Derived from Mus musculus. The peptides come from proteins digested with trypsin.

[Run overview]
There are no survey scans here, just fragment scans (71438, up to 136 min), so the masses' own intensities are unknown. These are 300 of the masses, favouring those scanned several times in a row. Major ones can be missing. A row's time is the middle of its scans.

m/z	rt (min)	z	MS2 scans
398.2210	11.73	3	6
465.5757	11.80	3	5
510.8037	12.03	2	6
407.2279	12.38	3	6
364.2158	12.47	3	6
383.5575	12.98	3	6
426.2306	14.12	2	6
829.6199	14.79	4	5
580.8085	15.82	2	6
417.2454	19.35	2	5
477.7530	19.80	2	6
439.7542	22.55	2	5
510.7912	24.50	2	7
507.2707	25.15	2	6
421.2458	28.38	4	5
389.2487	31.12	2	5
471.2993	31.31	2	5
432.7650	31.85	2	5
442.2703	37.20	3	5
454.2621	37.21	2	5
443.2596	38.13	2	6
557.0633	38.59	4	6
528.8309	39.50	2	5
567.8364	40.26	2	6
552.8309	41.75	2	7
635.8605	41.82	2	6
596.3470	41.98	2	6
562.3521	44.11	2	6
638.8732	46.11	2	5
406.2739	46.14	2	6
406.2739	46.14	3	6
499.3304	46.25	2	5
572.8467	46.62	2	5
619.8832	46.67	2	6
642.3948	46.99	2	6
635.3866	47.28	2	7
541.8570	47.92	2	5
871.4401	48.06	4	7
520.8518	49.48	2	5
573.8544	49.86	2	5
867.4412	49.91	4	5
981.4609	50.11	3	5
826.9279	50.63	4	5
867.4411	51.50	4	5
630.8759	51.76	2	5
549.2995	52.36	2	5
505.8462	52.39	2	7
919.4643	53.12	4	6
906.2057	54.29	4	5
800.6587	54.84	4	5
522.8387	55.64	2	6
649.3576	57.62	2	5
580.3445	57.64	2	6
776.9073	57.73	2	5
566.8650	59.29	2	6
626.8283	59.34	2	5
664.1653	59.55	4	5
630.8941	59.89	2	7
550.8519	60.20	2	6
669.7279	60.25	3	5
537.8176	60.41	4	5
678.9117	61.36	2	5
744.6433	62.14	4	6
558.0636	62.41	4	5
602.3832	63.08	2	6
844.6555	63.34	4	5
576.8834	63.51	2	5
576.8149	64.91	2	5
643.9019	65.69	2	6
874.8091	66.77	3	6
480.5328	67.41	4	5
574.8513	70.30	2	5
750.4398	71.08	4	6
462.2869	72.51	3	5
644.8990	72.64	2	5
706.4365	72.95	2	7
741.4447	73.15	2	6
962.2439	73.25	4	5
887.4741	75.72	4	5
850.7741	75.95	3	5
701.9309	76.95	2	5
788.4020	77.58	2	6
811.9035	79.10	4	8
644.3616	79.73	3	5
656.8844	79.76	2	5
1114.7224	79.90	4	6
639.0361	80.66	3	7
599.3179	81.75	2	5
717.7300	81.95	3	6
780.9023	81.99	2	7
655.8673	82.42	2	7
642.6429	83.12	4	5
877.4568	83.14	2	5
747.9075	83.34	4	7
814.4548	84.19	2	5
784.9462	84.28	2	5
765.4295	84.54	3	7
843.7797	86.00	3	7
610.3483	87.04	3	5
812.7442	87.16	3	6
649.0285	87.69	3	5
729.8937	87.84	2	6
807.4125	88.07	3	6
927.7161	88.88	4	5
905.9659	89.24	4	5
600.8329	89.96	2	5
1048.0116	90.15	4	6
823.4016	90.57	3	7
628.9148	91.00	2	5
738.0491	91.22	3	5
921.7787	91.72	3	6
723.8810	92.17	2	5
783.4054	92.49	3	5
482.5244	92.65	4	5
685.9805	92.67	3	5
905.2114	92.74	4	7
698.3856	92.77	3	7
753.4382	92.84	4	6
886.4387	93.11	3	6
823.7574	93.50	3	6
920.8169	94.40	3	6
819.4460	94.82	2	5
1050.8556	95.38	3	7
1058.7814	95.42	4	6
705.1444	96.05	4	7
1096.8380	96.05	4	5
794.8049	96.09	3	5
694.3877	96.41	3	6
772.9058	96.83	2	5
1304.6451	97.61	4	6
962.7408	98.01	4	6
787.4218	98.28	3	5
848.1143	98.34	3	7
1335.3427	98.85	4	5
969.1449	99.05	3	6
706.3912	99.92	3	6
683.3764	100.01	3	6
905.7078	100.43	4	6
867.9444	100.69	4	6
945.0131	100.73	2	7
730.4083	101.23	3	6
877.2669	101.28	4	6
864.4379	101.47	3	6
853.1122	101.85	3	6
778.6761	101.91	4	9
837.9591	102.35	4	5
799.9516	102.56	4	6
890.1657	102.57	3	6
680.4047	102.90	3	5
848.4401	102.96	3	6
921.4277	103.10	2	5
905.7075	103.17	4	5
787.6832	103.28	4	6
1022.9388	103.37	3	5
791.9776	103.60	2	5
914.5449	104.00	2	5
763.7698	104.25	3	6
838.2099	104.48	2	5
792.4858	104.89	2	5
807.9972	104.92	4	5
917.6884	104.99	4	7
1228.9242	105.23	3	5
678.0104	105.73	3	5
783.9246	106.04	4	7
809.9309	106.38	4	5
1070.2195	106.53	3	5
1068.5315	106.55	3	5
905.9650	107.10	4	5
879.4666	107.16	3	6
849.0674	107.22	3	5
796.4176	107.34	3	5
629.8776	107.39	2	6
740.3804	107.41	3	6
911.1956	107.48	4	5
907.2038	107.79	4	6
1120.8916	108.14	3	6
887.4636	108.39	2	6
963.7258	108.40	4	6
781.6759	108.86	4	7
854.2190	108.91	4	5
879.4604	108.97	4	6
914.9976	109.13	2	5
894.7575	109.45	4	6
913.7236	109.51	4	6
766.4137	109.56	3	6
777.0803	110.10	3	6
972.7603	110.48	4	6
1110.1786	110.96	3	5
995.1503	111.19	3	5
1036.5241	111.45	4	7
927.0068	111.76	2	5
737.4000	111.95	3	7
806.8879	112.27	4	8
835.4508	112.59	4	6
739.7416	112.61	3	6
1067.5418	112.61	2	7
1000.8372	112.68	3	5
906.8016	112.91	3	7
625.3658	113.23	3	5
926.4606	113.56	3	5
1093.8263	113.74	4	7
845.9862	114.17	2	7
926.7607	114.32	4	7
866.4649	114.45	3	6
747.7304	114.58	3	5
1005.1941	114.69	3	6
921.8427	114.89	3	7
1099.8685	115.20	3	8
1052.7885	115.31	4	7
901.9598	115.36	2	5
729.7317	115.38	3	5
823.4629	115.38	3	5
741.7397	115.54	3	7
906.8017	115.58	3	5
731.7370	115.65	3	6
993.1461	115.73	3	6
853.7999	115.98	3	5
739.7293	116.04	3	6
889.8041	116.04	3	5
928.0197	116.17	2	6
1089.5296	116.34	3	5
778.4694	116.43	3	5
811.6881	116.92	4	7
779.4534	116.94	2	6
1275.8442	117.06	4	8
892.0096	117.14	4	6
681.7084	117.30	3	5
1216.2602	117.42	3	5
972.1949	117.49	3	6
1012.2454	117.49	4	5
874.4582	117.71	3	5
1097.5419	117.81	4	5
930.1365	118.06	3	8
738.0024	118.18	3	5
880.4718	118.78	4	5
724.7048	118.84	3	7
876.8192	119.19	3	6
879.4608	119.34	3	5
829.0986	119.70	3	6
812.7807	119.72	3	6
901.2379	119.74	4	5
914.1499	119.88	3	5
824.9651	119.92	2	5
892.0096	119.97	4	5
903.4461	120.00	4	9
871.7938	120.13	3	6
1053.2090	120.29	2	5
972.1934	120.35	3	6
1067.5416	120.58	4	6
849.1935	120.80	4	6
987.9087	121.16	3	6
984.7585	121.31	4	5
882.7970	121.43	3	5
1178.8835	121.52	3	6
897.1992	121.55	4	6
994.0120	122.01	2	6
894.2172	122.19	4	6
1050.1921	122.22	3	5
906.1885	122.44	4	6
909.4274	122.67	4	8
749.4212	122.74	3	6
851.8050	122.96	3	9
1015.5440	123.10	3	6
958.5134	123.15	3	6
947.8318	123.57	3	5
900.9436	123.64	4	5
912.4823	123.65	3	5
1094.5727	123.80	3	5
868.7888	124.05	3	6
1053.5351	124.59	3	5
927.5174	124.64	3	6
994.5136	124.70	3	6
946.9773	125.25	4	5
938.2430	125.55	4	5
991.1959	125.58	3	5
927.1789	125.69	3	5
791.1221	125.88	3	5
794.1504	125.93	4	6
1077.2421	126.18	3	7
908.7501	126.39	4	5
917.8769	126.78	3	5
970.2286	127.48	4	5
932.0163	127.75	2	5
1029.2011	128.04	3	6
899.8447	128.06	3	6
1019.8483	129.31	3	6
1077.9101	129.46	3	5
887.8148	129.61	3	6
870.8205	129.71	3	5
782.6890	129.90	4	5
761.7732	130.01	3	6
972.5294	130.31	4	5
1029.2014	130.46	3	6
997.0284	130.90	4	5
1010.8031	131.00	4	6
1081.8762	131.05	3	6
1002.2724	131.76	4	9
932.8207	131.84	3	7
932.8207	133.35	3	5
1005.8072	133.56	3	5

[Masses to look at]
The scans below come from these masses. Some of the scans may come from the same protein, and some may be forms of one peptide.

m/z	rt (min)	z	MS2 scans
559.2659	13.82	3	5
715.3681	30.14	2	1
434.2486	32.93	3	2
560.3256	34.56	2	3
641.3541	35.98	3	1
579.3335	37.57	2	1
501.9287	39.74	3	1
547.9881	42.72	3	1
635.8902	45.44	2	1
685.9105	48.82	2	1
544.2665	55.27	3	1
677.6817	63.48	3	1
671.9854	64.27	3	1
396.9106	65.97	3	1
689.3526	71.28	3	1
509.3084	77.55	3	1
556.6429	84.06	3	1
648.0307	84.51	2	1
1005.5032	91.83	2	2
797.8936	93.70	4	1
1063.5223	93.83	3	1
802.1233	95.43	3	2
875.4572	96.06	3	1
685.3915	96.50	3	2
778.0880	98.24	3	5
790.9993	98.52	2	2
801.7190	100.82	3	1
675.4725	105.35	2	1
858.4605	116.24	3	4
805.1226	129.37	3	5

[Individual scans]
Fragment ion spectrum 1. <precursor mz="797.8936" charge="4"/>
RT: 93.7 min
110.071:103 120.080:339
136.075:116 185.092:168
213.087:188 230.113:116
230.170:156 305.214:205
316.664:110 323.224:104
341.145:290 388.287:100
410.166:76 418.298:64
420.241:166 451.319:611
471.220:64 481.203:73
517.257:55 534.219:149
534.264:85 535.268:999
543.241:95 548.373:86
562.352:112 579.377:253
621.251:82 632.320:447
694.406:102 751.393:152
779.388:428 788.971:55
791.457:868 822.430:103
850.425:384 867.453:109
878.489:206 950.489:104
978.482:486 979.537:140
Peak identities: b2 = 535.268, y4 = 791.457, y1 = 451.319, b6 = 978.482, b3 = 632.320, b4 = 779.388, b5 = 850.425, immonium F = 120.080, int QPD = 341.145, y2 = 579.377, y5 = 878.489, cleaved tag = 305.214, int DP = 213.087, int PS = 185.092, b1 = 420.241, a4 = 751.393, int PSSFD = 534.219, y6 = 979.537, y2-NH3 = 562.352, a6 = 950.489, a5 = 822.430, y3 = 694.406, int PSSFDS = 621.251, b2-H2O = 517.257
What it could be:
  (+304.21)-DDPFAQPDQSAPSSFDSLTSPDQK(+304.21) (0.99)
Protein: Disabled homolog 2 (Dab2, P98078)

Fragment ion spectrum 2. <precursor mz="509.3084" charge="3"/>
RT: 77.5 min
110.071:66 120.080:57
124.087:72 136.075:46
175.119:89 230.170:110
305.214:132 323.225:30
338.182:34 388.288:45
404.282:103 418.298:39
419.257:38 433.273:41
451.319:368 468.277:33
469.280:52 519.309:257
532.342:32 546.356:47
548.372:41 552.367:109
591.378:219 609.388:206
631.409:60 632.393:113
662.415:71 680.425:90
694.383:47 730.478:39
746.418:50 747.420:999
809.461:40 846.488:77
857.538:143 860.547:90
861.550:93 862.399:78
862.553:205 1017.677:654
Peak identities: b4 = 747.420, y1 = 451.319, b2 = 519.309, y3-H2O = 591.378, y3 = 609.388, cleaved tag = 305.214, b3 = 632.393, y2 = 552.367, b1 = 404.282, y4 = 680.425, b5 = 846.488, y4-H2O = 662.415
What it could be:
  (+304.21)-VDLDVAGTK(+304.21) (0.99)
Protein: Diamine oxidase [copper-containing] (Aoc1, Q8JZQ5)

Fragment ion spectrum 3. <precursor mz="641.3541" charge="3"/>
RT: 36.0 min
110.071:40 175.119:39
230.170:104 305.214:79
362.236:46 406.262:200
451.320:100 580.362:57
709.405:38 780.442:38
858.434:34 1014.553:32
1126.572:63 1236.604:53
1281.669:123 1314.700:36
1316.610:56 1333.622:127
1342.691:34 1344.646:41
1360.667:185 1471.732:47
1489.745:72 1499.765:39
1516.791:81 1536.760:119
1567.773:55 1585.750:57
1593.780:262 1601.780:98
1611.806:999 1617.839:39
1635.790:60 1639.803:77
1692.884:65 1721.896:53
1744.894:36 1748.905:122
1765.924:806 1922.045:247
Peak identities: parent = 1922.045, b1 = 406.262, y1 = 451.320, y10 = 1516.791, cleaved tag = 305.214, y2 = 580.362, b10 = 1471.732, y10-NH3 = 1499.765, y3 = 709.405, y4 = 780.442, a9 = 1314.700, b9 = 1342.691, b6 = 1014.553
What it could be:
  (+304.21)-TPPREEQAEEK(+304.21) (0.90)
Protein: Phosphatase and actin regulator (Phactr2, Q91VK6)

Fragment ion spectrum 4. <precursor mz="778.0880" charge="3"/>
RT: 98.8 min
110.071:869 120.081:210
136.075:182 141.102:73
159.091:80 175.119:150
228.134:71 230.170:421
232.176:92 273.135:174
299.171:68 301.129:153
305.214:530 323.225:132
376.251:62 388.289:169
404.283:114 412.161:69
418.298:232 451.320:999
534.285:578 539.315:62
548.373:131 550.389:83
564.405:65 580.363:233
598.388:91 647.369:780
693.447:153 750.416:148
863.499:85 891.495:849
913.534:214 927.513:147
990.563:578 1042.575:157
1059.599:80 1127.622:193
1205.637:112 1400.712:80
Peak identities: y1 = 451.320, immonium H = 110.071, b6 = 891.495, b4 = 647.369, b3 = 534.285, b7 = 990.563, cleaved tag = 305.214, y2 = 580.363, y5 = 913.534, b8 = 1127.622, immonium Y = 136.075, int HY-CO = 273.135, y6 = 1042.575, int HY = 301.129, y3 = 693.447, y7 = 1205.637, a6 = 863.499
What it could be:
  (+304.21)-GGDLMLVHYEGYLEK(+304.21) (0.99)
Protein: Peptidyl-prolyl cis-trans isomerase FKBP14 (Fkbp14, P59024)

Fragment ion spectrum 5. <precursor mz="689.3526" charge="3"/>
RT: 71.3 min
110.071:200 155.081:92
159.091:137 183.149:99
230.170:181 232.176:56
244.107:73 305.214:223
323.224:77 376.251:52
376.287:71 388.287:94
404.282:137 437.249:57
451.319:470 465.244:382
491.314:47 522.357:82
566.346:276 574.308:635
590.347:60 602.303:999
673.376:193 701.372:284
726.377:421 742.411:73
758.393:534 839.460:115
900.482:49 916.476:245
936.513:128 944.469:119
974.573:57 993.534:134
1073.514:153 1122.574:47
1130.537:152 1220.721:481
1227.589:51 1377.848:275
Peak identities: b2 = 602.303, a2 = 574.308, b4 = 758.393, y1 = 451.319, y3 = 726.377, b1 = 465.244, b3 = 701.372, y2 = 566.346, a5 = 916.476, cleaved tag = 305.214, immonium H = 110.071, a3 = 673.376, b6 = 1073.514, b7 = 1130.537, immonium W = 159.091, y6 = 993.534, y5 = 936.513, b5 = 944.469, y4 = 839.460, int GP = 155.081, int GW = 244.107, a1 = 437.249, b8 = 1227.589, y7 = 1122.574
What it could be:
  (+304.21)-C(+57.02)HVGWEGPLC(+57.02)DK(+304.21) (0.99)
Protein: Protein delta homolog 1 (Dlk1, Q09163)

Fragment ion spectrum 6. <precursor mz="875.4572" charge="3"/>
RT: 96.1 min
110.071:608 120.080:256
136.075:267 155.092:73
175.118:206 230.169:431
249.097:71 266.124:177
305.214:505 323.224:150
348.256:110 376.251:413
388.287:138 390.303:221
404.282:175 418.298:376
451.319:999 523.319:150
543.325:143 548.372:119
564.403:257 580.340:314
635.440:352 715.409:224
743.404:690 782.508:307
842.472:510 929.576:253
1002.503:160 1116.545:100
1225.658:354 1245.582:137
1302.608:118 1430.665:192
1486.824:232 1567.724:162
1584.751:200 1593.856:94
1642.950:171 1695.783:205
Peak identities: y1 = 451.319, b4 = 743.404, immonium H = 110.071, b5 = 842.472, cleaved tag = 305.214, b1 = 376.251, y3 = 635.440, b3 = 580.340, y4 = 782.508, immonium Y = 136.075, y2 = 564.403, immonium F = 120.080, y5 = 929.576, a4 = 715.409, b13 = 1695.783, b11 = 1430.665, int QH = 266.124, b12 = 1567.724, b6 = 1002.503, b2 = 523.319, b9 = 1245.582, b10 = 1302.608, a1 = 348.256, b8 = 1116.545
What it could be:
  (+304.21)-AFGYVC(+57.02)GGEGQHQFFAIK(+304.21) (0.99)
Protein: Disabled homolog 2 (Dab2, P98078)

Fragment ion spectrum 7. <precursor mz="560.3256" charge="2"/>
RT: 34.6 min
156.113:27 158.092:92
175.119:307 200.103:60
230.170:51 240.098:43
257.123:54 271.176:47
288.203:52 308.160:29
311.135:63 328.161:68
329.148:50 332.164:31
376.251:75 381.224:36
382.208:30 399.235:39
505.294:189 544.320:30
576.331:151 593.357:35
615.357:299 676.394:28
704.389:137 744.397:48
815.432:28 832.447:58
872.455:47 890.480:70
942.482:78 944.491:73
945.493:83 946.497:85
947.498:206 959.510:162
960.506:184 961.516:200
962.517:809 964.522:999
Peak identities: y1 = 175.119, y5 = 615.357, b2 = 505.294, b3 = 576.331, b4 = 704.389, y1-NH3 = 158.092, b1 = 376.251, int AQQ = 328.161, b5 = 832.447, y2 = 288.203, y6 = 744.397, y2-NH3 = 271.176, y3-NH3 = 399.235, y4 = 544.320, a4 = 676.394
What it could be:
  (+304.21)-AEAQQLR (0.99)
Protein: Hsp90 co-chaperone Cdc37 (Cdc37, Q61081)

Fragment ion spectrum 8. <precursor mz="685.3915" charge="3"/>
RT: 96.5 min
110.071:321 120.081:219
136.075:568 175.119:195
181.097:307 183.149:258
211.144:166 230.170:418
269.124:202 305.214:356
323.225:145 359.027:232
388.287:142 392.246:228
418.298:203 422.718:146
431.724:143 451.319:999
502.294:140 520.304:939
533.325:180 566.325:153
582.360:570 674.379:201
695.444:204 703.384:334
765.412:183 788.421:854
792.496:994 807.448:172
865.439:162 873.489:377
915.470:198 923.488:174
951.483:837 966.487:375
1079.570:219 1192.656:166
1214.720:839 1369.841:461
Peak identities: y1 = 451.319, y4 = 792.496, b2 = 520.304, b5 = 788.421, b6 = 951.483, y2 = 582.360, immonium Y = 136.075, cleaved tag = 305.214, int LP-CO = 183.149, b1 = 392.246, y3 = 695.444, int PGN = 269.124, b4 = 674.379, a6 = 923.488, int LP = 211.144, b2-H2O = 502.294
What it could be:
  (+304.21)-SQPGNYPTLPLMK(+304.21) (0.99)
Protein: SAM and SH3 domain-containing protein 1 (Sash1, P59808)

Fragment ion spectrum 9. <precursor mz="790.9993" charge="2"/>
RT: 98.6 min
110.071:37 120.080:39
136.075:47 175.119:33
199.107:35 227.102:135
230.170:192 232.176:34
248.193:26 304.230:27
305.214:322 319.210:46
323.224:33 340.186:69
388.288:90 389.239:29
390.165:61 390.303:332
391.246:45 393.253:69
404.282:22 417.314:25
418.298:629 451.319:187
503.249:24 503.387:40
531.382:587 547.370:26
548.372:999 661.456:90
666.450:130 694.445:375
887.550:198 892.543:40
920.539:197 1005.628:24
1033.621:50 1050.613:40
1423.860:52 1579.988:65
Peak identities: y2 = 548.372, b1 = 418.298, b2 = 531.382, b3 = 694.445, a1 = 390.303, cleaved tag = 305.214, y5 = 887.550, b5 = 920.539, y1 = 451.319, int PE = 227.102, a3 = 666.450, y3 = 661.456, int PEI = 340.186, int YPE = 390.165, b6 = 1033.621, immonium Y = 136.075, a2 = 503.387, a5 = 892.543, y6 = 1050.613, int PE-CO = 199.107, a6 = 1005.628, int LYPE = 503.249
What it could be:
  (+304.21)-ILYPEIPK(+304.21) (0.99)
Protein: Bifunctional polynucleotide phosphatase/kinase (Pnkp, Q9JLV6)

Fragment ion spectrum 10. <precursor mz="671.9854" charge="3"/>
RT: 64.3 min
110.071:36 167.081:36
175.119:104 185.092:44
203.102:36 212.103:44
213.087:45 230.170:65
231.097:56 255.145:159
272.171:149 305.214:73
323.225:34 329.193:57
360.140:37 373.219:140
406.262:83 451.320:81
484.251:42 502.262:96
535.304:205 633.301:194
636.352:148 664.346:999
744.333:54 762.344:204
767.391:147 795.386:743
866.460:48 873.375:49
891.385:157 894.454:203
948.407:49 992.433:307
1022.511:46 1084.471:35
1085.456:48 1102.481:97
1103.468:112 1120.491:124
Peak identities: b3 = 664.346, b4 = 795.386, y8 = 992.433, b2 = 535.304, y6 = 762.344, b5 = 894.454, y5 = 633.301, y2-NH3 = 255.145, y7 = 891.385, y2 = 272.171, a3 = 636.352, a4 = 767.391, y3 = 373.219, y9 = 1120.491, y9-NH3 = 1103.468, y1 = 175.119, y9-H2O = 1102.481, y4 = 502.262, b1 = 406.262, cleaved tag = 305.214, int TE = 231.097, y6-H2O = 744.333, y7-H2O = 873.375, a5 = 866.460, b6 = 1022.511, int TE-H2O = 213.087, y4-H2O = 484.251, int TEE = 360.140, int TE-CO = 203.102
What it could be:
  (+304.21)-TEEMVQTEEMETPR (0.99)
Protein: BAG family molecular chaperone regulator 1 (Bag1, Q60739)

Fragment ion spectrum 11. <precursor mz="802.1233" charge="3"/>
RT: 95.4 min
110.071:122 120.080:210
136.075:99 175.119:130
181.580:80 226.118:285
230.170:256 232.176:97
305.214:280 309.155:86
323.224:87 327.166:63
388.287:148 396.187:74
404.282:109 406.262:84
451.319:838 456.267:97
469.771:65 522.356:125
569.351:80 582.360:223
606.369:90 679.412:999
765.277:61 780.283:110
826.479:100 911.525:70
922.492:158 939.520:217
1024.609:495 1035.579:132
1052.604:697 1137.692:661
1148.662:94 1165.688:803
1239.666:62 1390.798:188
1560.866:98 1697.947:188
Peak identities: y3 = 679.412, y1 = 451.319, b7 = 1165.688, b6 = 1052.604, a7 = 1137.692, a6 = 1024.609, int PQ = 226.118, cleaved tag = 305.214, y2 = 582.360, b5 = 939.520, immonium F = 120.080, b9 = 1390.798, b5-NH3 = 922.492, b6-NH3 = 1035.579, y4 = 826.479, immonium Y = 136.075, b11-H2O = 1560.866, b7-NH3 = 1148.662, b2-H2O = 606.369, int PQT-H2O = 309.155, a5 = 911.525, int PQT = 327.166, y8 = 1239.666
What it could be:
  (+304.21)-YRDTVLLPQTSFPMK(+304.21) (0.99)
Protein: Isoleucine--tRNA ligase, mitochondrial (Iars2, Q8BIJ6)

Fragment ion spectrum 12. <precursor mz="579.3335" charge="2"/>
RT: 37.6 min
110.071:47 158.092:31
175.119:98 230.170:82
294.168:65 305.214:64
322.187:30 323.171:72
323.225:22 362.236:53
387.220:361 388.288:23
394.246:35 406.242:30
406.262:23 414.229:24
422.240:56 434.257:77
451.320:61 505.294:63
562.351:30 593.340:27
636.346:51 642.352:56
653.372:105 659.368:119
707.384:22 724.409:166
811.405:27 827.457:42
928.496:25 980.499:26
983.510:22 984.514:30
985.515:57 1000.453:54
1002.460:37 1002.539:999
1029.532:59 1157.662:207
Peak identities: parent = 1157.662, y8 = 724.409, b4 = 659.368, y7 = 653.372, y1 = 175.119, b1 = 434.257, int APGP = 323.171, cleaved tag = 305.214, b2 = 505.294, int PGPAV = 422.240, y7-NH3 = 636.346, b6 = 827.457, y1-NH3 = 158.092, a1 = 406.262, y8-NH3 = 707.384
What it could be:
  (+304.21)-EAPGPAVGR (0.99)
Protein: Leucine-zipper-like transcriptional regulator 1 (Lztr1, Q9CQ33)

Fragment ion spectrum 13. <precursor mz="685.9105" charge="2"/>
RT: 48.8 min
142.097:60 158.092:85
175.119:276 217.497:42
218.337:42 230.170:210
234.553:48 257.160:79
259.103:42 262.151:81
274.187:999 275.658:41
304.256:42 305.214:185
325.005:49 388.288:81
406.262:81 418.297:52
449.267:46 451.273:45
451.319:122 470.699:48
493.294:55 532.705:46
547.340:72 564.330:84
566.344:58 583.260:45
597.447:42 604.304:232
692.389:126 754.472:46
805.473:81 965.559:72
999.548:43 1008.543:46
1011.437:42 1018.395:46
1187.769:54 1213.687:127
Peak identities: cleaved tag = 305.214, b4 = 692.389, y1 = 451.319, b3 = 564.330, b1 = 406.262, b5 = 805.473, y6 = 965.559, y2 = 566.344, b2 = 493.294
What it could be:
  (+304.21)-TSAQLDK(+304.21) (0.98)
Protein: TBC1 domain family member 10A (Tbc1d10a, P58802)

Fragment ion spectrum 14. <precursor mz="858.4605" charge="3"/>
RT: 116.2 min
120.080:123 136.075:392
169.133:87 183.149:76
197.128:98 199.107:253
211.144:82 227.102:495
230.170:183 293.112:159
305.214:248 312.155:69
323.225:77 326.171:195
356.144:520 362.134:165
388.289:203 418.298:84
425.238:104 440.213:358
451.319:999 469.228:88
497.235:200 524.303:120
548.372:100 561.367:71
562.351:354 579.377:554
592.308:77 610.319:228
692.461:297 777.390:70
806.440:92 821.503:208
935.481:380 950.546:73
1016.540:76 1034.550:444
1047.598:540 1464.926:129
Peak identities: y1 = 451.319, y2 = 579.377, y6 = 1047.598, int PEE = 356.144, int PE = 227.102, b11 = 1034.550, immonium Y = 136.075, b10 = 935.481, int PGGLD = 440.213, y2-NH3 = 562.351, y3 = 692.461, int PE-CO = 199.107, cleaved tag = 305.214, b7 = 610.319, y4 = 821.503, int LDP = 326.171, int YE = 293.112, y6++ = 524.303, int LDPV = 425.238, int PV = 197.128, b9 = 806.440, int LPEE = 469.228, int PV-CO = 169.133, int LP = 211.144, b7-H2O = 592.308, b11-H2O = 1016.540, int LP-CO = 183.149, y5 = 950.546, y2-H2O = 561.367, int DPV = 312.155
What it could be:
  LGPGGLDPVEVYESLPEELQK(+304.21) (0.98)
Protein: Hsp90 co-chaperone Cdc37 (Cdc37, Q61081)

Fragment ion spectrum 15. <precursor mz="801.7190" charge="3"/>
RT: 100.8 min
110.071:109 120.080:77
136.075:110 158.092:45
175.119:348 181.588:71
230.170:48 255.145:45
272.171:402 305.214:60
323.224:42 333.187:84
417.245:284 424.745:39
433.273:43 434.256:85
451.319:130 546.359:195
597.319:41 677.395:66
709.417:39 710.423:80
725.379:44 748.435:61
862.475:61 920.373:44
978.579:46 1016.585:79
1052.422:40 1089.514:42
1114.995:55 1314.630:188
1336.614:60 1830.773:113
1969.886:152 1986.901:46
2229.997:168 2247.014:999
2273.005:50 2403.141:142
Peak identities: y1 = 175.119, y3 = 417.245, y11 = 1314.630, y16 = 1969.886, parent = 2403.141, immonium Y = 136.075, b1 = 434.256, cleaved tag = 305.214, b14 = 1986.901, y1-NH3 = 158.092, b3 = 725.379, b6 = 1089.514, b2 = 597.319
What it could be:
  (+304.21)-EYQLNDSAAYYLNDLER with a sodium ion in place of a proton (+21.982 Da); the site is not settled (0.40)
Protein: Guanine nucleotide-binding protein G(i) subunit alpha-2 (Gnai2, P08752), if the peptide is right

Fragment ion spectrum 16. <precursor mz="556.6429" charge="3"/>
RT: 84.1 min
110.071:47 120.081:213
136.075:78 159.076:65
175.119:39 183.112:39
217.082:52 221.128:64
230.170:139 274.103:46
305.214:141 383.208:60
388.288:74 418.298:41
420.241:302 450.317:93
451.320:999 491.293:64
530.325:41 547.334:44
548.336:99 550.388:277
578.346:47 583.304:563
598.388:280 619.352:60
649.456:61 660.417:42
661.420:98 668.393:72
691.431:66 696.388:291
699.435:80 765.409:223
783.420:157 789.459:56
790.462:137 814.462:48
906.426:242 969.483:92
Peak identities: y1 = 451.320, b2 = 583.304, b1 = 420.241, b3 = 696.388, y2 = 598.388, b4-H2O = 765.409, immonium F = 120.081, b4 = 783.420, cleaved tag = 305.214, b6 = 969.483, y3 = 699.435, immonium Y = 136.075, a3 = 668.393, int SA = 159.076, int DT = 217.082, y4 = 814.462, int SAD = 274.103
What it could be:
  (+304.21)-DYLSADTFK(+304.21) (0.99)
Protein: Endoplasmic reticulum aminopeptidase 1 (Erap1, Q9EQH2)

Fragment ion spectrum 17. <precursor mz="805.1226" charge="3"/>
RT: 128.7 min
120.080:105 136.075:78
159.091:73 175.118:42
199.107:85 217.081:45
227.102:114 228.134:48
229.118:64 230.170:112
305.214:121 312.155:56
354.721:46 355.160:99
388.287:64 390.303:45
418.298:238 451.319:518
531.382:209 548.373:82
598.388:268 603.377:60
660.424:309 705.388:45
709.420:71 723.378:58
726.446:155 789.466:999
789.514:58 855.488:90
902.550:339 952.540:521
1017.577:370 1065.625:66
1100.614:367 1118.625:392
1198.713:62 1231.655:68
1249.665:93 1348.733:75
Peak identities: b4 = 789.466, y5 = 952.540, y1 = 451.319, b7 = 1118.625, b6 = 1017.577, b7-H2O = 1100.614, b5 = 902.550, b3 = 660.424, y2 = 598.388, b1 = 418.298, b2 = 531.382, y3 = 726.446, cleaved tag = 305.214, int PE = 227.102, immonium F = 120.080, int PEQ = 355.160, b8 = 1249.665, y4 = 855.488, int PE-CO = 199.107, b9 = 1348.733, y3-NH3 = 709.420, b8-H2O = 1231.655, y6 = 1065.625, int ID = 229.118, a1 = 390.303, int DT = 217.081
What it could be:
  (+304.21)-ILEEIDTMVLPEQFK(+304.21) (0.99)
Protein: BAG family molecular chaperone regulator 1 (Bag1, Q60739)

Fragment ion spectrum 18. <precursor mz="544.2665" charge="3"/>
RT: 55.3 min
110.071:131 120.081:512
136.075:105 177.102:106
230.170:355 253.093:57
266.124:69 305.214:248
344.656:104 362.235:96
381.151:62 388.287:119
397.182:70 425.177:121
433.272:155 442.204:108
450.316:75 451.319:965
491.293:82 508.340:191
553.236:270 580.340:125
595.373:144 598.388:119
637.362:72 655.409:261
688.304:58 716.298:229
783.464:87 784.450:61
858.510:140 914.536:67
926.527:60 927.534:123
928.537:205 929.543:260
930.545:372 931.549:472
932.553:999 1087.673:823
Peak identities: y1 = 451.319, immonium F = 120.081, b5 = 553.236, y3 = 655.409, cleaved tag = 305.214, b6 = 716.298, immonium H = 110.071, b4 = 425.177, y2 = 598.388, immonium Y = 136.075, a4 = 397.182, int DHQ = 381.151, y4 = 784.450, a6 = 688.304
What it could be:
  TADHQYMEGFK(+304.21) (0.99)
Protein: Hsp90 co-chaperone Cdc37 (Cdc37, Q61081)

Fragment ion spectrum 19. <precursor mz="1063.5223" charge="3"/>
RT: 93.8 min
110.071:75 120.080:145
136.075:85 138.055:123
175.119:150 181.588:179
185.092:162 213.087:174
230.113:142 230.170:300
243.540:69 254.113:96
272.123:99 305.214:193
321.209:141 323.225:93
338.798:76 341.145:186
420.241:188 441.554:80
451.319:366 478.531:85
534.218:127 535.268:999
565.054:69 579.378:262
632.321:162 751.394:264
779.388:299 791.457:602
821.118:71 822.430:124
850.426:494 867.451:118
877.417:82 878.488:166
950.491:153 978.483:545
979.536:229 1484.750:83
Same neutral mass as scan 1, at another charge and at about the same time. The peaks in common include scan 1's b4, b5, b6, y1, y2, y4, y5 and y6.
Peak identities: b2 = 535.268, y4 = 791.457, b6 = 978.483, b5 = 850.426, y1 = 451.319, b4 = 779.388, a4 = 751.394, y2 = 579.378, y6 = 979.536, cleaved tag = 305.214, b1 = 420.241, int QPD = 341.145, int DP = 213.087, y5 = 878.488, int PS = 185.092, b3 = 632.321, a6 = 950.491, immonium F = 120.080, int PSSFD = 534.218, a5 = 822.430, int PSS = 272.123, int PSS-H2O = 254.113
What it could be:
  (+304.21)-DDPFAQPDQSAPSSFDSLTSPDQK(+304.21) (0.90)
Protein: Disabled homolog 2 (Dab2, P98078)

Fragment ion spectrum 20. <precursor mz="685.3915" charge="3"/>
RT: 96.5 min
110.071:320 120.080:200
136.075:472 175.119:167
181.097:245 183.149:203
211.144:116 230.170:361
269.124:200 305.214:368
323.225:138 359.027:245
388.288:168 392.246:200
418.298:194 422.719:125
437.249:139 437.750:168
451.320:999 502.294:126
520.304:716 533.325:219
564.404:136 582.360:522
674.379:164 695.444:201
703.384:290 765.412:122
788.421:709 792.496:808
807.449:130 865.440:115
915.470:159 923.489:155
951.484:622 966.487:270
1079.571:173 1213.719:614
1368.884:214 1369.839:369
The same precursor as scan 8 and at about the same time. Shared peaks include that scan's b2, b4, b5, b6, y1, y2, y3 and y4.
Peak identities: y1 = 451.320, y4 = 792.496, b2 = 520.304, b5 = 788.421, b6 = 951.484, y2 = 582.360, immonium Y = 136.075, cleaved tag = 305.214, int LP-CO = 183.149, y3 = 695.444, int PGN = 269.124, b1 = 392.246, b4 = 674.379, a6 = 923.489, b2-H2O = 502.294, int LP = 211.144
What it could be:
  (+304.21)-SQPGNYPTLPLMK(+304.21) (0.99)
Protein: SAM and SH3 domain-containing protein 1 (Sash1, P59808)

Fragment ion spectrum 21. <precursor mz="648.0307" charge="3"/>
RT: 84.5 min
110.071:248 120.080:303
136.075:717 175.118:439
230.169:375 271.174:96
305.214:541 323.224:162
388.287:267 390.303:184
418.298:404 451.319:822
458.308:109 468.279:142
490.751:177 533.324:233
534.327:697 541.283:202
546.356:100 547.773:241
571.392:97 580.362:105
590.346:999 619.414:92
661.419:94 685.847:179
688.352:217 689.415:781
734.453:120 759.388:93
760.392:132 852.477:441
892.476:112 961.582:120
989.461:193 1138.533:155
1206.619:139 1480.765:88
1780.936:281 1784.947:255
Peak identities: immonium Y = 136.075, cleaved tag = 305.214, y1 = 175.118, b7++ = 547.773, b9++ = 685.847, b6++ = 490.751, y8 = 961.582, y6 = 734.453, y4 = 458.308, y5 = 571.392, y2-NH3 = 271.174, y13 = 1480.765
What it could be:
  (+304.21)-RTSSEDNLYLAVLR via the M+1 peak (0.99)
Protein: Isoform PLEC-1A of Plectin (Plec, Q9QXS1-3)

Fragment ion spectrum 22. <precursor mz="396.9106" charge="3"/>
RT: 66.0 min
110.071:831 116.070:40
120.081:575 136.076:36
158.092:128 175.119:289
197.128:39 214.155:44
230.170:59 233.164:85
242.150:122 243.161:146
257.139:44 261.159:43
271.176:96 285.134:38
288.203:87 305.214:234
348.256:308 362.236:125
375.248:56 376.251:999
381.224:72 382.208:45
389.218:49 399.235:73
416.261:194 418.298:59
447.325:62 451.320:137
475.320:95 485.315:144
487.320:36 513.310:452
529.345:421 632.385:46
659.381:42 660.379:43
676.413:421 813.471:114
Peak identities: b1 = 376.251, immonium H = 110.071, immonium F = 120.081, b2 = 513.310, y5 = 676.413, y4 = 529.345, a1 = 348.256, y1 = 175.119, cleaved tag = 305.214, y3 = 416.261, a2 = 485.315, y1-NH3 = 158.092, int LQ = 242.150, y6 = 813.471, y2-NH3 = 271.176, y2 = 288.203, int FL-CO = 233.164, y3-NH3 = 399.235, int FLQ = 389.218, a3 = 632.385, int LQ-CO = 214.155, int HF-CO = 257.139, int FL = 261.159, b3 = 660.379, y5-NH3 = 659.381, int HF = 285.134
What it could be:
  (+304.21)-AHFLQLR (0.99)
Protein: Ribosomal oxygenase 2 (Riox2, Q8CD15)

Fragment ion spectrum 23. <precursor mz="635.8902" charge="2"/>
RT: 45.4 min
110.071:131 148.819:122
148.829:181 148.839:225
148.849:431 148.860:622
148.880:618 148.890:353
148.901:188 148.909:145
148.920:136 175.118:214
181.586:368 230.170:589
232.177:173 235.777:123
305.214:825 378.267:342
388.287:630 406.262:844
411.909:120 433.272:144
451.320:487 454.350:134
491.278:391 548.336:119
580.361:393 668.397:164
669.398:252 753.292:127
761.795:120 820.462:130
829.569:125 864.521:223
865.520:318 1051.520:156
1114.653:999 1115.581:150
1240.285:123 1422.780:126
Peak identities: none made
What it could be: no reliable match

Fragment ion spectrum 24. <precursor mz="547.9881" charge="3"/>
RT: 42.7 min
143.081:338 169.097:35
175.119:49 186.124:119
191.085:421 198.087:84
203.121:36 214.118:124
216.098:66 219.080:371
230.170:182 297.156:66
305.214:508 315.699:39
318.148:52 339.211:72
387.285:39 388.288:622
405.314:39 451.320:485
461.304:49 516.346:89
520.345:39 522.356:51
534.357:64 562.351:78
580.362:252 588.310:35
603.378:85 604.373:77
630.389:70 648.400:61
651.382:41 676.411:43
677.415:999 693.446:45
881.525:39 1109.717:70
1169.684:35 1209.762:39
Peak identities: y3 = 677.415, cleaved tag = 305.214, y1 = 451.320, a2 = 191.085, b2 = 219.080, y2 = 580.362, int VN = 214.118, int VN-CO = 186.124, int TK(+304.21)-H2O = 516.346, int NT-H2O = 198.087, y2-H2O = 562.351, y3++ = 339.211, int NTK(+304.21)-H2O = 630.389, y4 = 1109.717, int NT = 216.098, int TK(+304.21) = 534.357, int NTK(+304.21) = 648.400, b3 = 318.148
What it could be:
  SMVNTK(+304.21)PEK(+304.21) (0.99)
Protein: Hsp90 co-chaperone Cdc37 (Cdc37, Q61081)

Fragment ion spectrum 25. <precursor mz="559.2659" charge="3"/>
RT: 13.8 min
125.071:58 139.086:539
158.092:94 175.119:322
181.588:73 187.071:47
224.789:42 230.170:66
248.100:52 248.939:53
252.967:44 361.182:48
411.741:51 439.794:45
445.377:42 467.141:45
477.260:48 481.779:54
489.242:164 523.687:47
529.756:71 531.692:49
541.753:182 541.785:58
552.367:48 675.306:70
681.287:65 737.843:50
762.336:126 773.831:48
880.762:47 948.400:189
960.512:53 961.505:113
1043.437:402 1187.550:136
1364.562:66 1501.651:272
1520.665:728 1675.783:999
Peak identities: none made
What it could be: not identified

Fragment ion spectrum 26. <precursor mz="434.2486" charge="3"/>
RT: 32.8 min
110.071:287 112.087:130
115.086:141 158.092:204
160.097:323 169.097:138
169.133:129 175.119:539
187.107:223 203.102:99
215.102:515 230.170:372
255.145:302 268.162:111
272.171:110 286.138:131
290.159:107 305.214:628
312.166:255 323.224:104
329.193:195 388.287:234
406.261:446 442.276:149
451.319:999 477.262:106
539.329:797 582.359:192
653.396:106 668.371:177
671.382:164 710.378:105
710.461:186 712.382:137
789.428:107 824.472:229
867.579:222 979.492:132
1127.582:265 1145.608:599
Peak identities: y5 = 539.329, cleaved tag = 305.214, y1 = 175.119, y2-NH3 = 255.145, y3-NH3 = 312.166, y7 = 824.472, y1-NH3 = 158.092, y3 = 329.193, y6 = 668.371, y4 = 442.276, immonium R-NH3 = 112.087, y2 = 272.171, b2 = 477.262
What it could be:
  (+304.21)-GDREPLGPR (0.99)
Protein: BAG family molecular chaperone regulator 1 (Bag1, Q60739)

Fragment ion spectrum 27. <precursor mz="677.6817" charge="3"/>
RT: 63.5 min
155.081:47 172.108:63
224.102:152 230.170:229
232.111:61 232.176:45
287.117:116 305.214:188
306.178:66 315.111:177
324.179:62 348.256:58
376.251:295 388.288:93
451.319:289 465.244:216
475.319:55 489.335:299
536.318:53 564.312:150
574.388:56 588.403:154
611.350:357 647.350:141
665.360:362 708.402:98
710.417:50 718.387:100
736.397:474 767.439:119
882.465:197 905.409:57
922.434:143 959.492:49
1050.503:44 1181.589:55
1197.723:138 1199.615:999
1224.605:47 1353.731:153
Peak identities: b4 = 736.397, b3 = 665.360, y2 = 611.350, y1 = 451.319, b1 = 465.244, y5 = 882.465, cleaved tag = 305.214, int PGC(+57.02) = 315.111, b2 = 564.312, b3-H2O = 647.350, y4 = 767.439, b4-H2O = 718.387, a4 = 708.402, y2++ = 306.178, a2 = 536.318, y3 = 710.417, int PG = 155.081, b7 = 1050.503
What it could be:
  (+304.21)-C(+57.02)VTAPGC(+57.02)VN(+0.98)GVC(+57.02)K(+304.21) (0.90)
Protein: Protein delta homolog 1 (Dlk1, Q09163)

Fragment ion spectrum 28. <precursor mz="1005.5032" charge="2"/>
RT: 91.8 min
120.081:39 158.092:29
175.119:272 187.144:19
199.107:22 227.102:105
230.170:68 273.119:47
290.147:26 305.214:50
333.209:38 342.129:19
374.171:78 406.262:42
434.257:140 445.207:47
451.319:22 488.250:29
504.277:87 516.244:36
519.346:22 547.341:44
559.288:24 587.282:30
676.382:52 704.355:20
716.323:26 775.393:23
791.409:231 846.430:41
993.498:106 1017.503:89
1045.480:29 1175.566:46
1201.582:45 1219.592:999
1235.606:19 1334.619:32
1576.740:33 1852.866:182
Peak identities: y11 = 1219.592, y1 = 175.119, b4 = 791.409, b1 = 434.257, y9 = 993.498, int PE = 227.102, b6 = 1017.503, y4 = 504.277, int PEF = 374.171, b3 = 676.382, cleaved tag = 305.214, int PEFA = 445.207, y2-NH3 = 273.119, y11-H2O = 1201.582, b2 = 547.341, a1 = 406.262, y8 = 846.430, immonium F = 120.081, int PEFAA = 516.244, y14 = 1576.740, y12 = 1334.619, int PEFAAA = 587.282, y1-NH3 = 158.092, y9-H2O++ = 488.250, y2 = 290.147, y7 = 775.393, a2 = 519.346, int PE-CO = 199.107, y6 = 704.355, b8 = 1235.606, int EDP = 342.129
What it could be:
  (+304.21)-ELEDPEFAAAETLDR (0.99)
Protein: Spermatogenesis-associated serine-rich protein 2 (Spats2, Q8K1N4)

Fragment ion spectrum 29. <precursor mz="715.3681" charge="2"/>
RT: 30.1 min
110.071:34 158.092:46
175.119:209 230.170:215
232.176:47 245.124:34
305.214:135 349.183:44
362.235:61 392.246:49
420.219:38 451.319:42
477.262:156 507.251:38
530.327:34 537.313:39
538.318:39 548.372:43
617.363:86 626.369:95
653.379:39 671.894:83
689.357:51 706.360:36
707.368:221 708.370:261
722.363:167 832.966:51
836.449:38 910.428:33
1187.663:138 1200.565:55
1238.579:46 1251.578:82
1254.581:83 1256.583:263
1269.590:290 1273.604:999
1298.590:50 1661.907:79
Peak identities: y7 13C = 708.370, y7 = 707.368, y1 = 175.119, b4 = 722.363, cleaved tag = 305.214, y7-H2O = 689.357, b1 = 392.246, y1-NH3 = 158.092, y3 = 349.183, y5 = 507.251, y4 = 420.219, y2-NH3 = 245.124
What it could be:
  (+304.21)-SQSDLSSASSR via the M+1 peak (0.99)
Protein: Phosphatase and actin regulator (Phactr2, Q91VK6)

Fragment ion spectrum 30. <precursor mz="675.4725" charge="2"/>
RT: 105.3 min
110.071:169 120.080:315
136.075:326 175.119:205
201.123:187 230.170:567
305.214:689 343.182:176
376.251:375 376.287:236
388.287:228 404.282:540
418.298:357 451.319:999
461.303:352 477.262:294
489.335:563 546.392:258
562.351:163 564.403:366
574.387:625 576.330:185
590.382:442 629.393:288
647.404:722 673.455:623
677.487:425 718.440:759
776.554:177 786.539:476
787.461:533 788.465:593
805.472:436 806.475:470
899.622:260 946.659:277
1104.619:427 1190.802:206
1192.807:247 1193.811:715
Peak identities: y1 = 451.319, cleaved tag = 305.214, b3 = 574.387, b4 = 673.455, b1 = 404.282, b5 = 786.539, y3 = 677.487, y2 = 564.403, b2 = 461.303, y6 = 946.659, b6 = 899.622, a3 = 546.392, a1 = 376.287, y4 = 776.554
What it could be:
  (+304.21)-VGLVLLK(+304.21) (0.99)
Protein: TBC1 domain family member 10A (Tbc1d10a, P58802)

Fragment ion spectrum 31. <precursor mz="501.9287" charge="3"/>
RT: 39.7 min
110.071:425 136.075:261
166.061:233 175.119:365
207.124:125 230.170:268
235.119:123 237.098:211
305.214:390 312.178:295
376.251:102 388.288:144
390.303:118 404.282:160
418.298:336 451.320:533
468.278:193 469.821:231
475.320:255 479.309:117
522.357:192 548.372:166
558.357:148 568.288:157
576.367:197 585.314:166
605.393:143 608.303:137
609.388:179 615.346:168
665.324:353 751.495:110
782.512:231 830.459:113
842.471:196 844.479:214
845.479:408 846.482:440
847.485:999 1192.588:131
Peak identities: immonium H = 110.071, cleaved tag = 305.214, y1 = 175.119, y2 = 312.178, b2 = 475.320, b3 = 576.367, a3 = 548.372, b1 = 404.282, b3-H2O = 558.357
What it could be:
  (+304.21)-VATVADTDDHR (0.99)
Protein: Lethal(3)malignant brain tumor-like protein 3 (L3mbtl3, Q8BLB7)

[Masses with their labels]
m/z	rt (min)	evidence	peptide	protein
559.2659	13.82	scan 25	no label	-
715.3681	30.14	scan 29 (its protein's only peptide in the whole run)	(+304.21)-SQSDLSSASSR via the M+1 peak	Phactr2 (rests on one peptide)
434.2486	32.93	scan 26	(+304.21)-GDREPLGPR	Bag1
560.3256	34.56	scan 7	(+304.21)-AEAQQLR	Cdc37
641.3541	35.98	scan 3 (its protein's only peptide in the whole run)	(+304.21)-TPPREEQAEEK(+304.21)	Phactr2 (rests on one peptide)
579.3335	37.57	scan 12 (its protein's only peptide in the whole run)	(+304.21)-EAPGPAVGR	Lztr1 (rests on one peptide)
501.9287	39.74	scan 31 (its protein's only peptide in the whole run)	(+304.21)-VATVADTDDHR	L3mbtl3 (rests on one peptide)
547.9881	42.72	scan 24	SMVNTK(+304.21)PEK(+304.21)	Cdc37
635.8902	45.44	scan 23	no label	-
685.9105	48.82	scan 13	(+304.21)-TSAQLDK(+304.21)	Tbc1d10a
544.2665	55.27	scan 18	TADHQYMEGFK(+304.21)	Cdc37
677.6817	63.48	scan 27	(+304.21)-C(+57.02)VTAPGC(+57.02)VN(+0.98)GVC(+57.02)K(+304.21)	Dlk1
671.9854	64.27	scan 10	(+304.21)-TEEMVQTEEMETPR	Bag1
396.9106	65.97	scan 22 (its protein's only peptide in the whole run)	(+304.21)-AHFLQLR	Riox2 (rests on one peptide)
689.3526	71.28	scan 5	(+304.21)-C(+57.02)HVGWEGPLC(+57.02)DK(+304.21)	Dlk1
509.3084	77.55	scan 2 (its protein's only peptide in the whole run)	(+304.21)-VDLDVAGTK(+304.21)	Aoc1 (rests on one peptide)
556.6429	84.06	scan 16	(+304.21)-DYLSADTFK(+304.21)	Erap1
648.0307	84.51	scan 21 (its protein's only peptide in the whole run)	(+304.21)-RTSSEDNLYLAVLR via the M+1 peak	Plec (rests on one peptide)
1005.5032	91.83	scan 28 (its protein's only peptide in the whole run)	(+304.21)-ELEDPEFAAAETLDR	Spats2 (rests on one peptide)
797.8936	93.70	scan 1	(+304.21)-DDPFAQPDQSAPSSFDSLTSPDQK(+304.21)	Dab2
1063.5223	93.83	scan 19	(+304.21)-DDPFAQPDQSAPSSFDSLTSPDQK(+304.21)	Dab2
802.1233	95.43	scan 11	(+304.21)-YRDTVLLPQTSFPMK(+304.21)	Iars2
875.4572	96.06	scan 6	(+304.21)-AFGYVC(+57.02)GGEGQHQFFAIK(+304.21)	Dab2
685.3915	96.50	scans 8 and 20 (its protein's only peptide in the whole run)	(+304.21)-SQPGNYPTLPLMK(+304.21)	Sash1 (rests on one peptide)
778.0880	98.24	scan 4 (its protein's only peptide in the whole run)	(+304.21)-GGDLMLVHYEGYLEK(+304.21)	Fkbp14 (rests on one peptide)
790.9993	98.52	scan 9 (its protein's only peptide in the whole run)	(+304.21)-ILYPEIPK(+304.21)	Pnkp (rests on one peptide)
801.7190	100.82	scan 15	(+304.21)-EYQLNDSAAYYLNDLER, carrying a sodium ion in place of a proton (+21.982 Da) at an undetermined site (only a guess)	Gnai2, if the peptide is right
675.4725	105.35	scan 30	(+304.21)-VGLVLLK(+304.21)	Tbc1d10a
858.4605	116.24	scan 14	LGPGGLDPVEVYESLPEELQK(+304.21)	Cdc37
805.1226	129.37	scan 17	(+304.21)-ILEEIDTMVLPEQFK(+304.21)	Bag1

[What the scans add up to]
- Scans 1, 6 and 19: 2 peptides of Disabled homolog 2 (Dab2, P98078). These scans cover residues 133-150 and 297-320 of its 766 residues.
- Scans 3 and 29: 2 peptides of Phosphatase and actin regulator (Phactr2, Q91VK6). These scans cover residues 100-110 and 246-256 of its 673 residues.
- Scans 5 and 27: 2 peptides of Protein delta homolog 1 (Dlk1, Q09163). These scans cover residues 45-69 of its 385 residues.
- Scans 7, 14, 18 and 24: 4 peptides of Hsp90 co-chaperone Cdc37 (Cdc37, Q61081). These scans cover residues 87-93, 128-136, 244-254 and 288-308 of its 379 residues.
- Scans 10, 17 and 26: 3 peptides of BAG family molecular chaperone regulator 1 (Bag1, Q60739). These scans cover residues 12-20, 140-153 and 298-312 of its 355 residues.
- Scans 13 and 30: 2 peptides of TBC1 domain family member 10A (Tbc1d10a, P58802). These scans cover residues 306-312 and 438-444 of its 500 residues.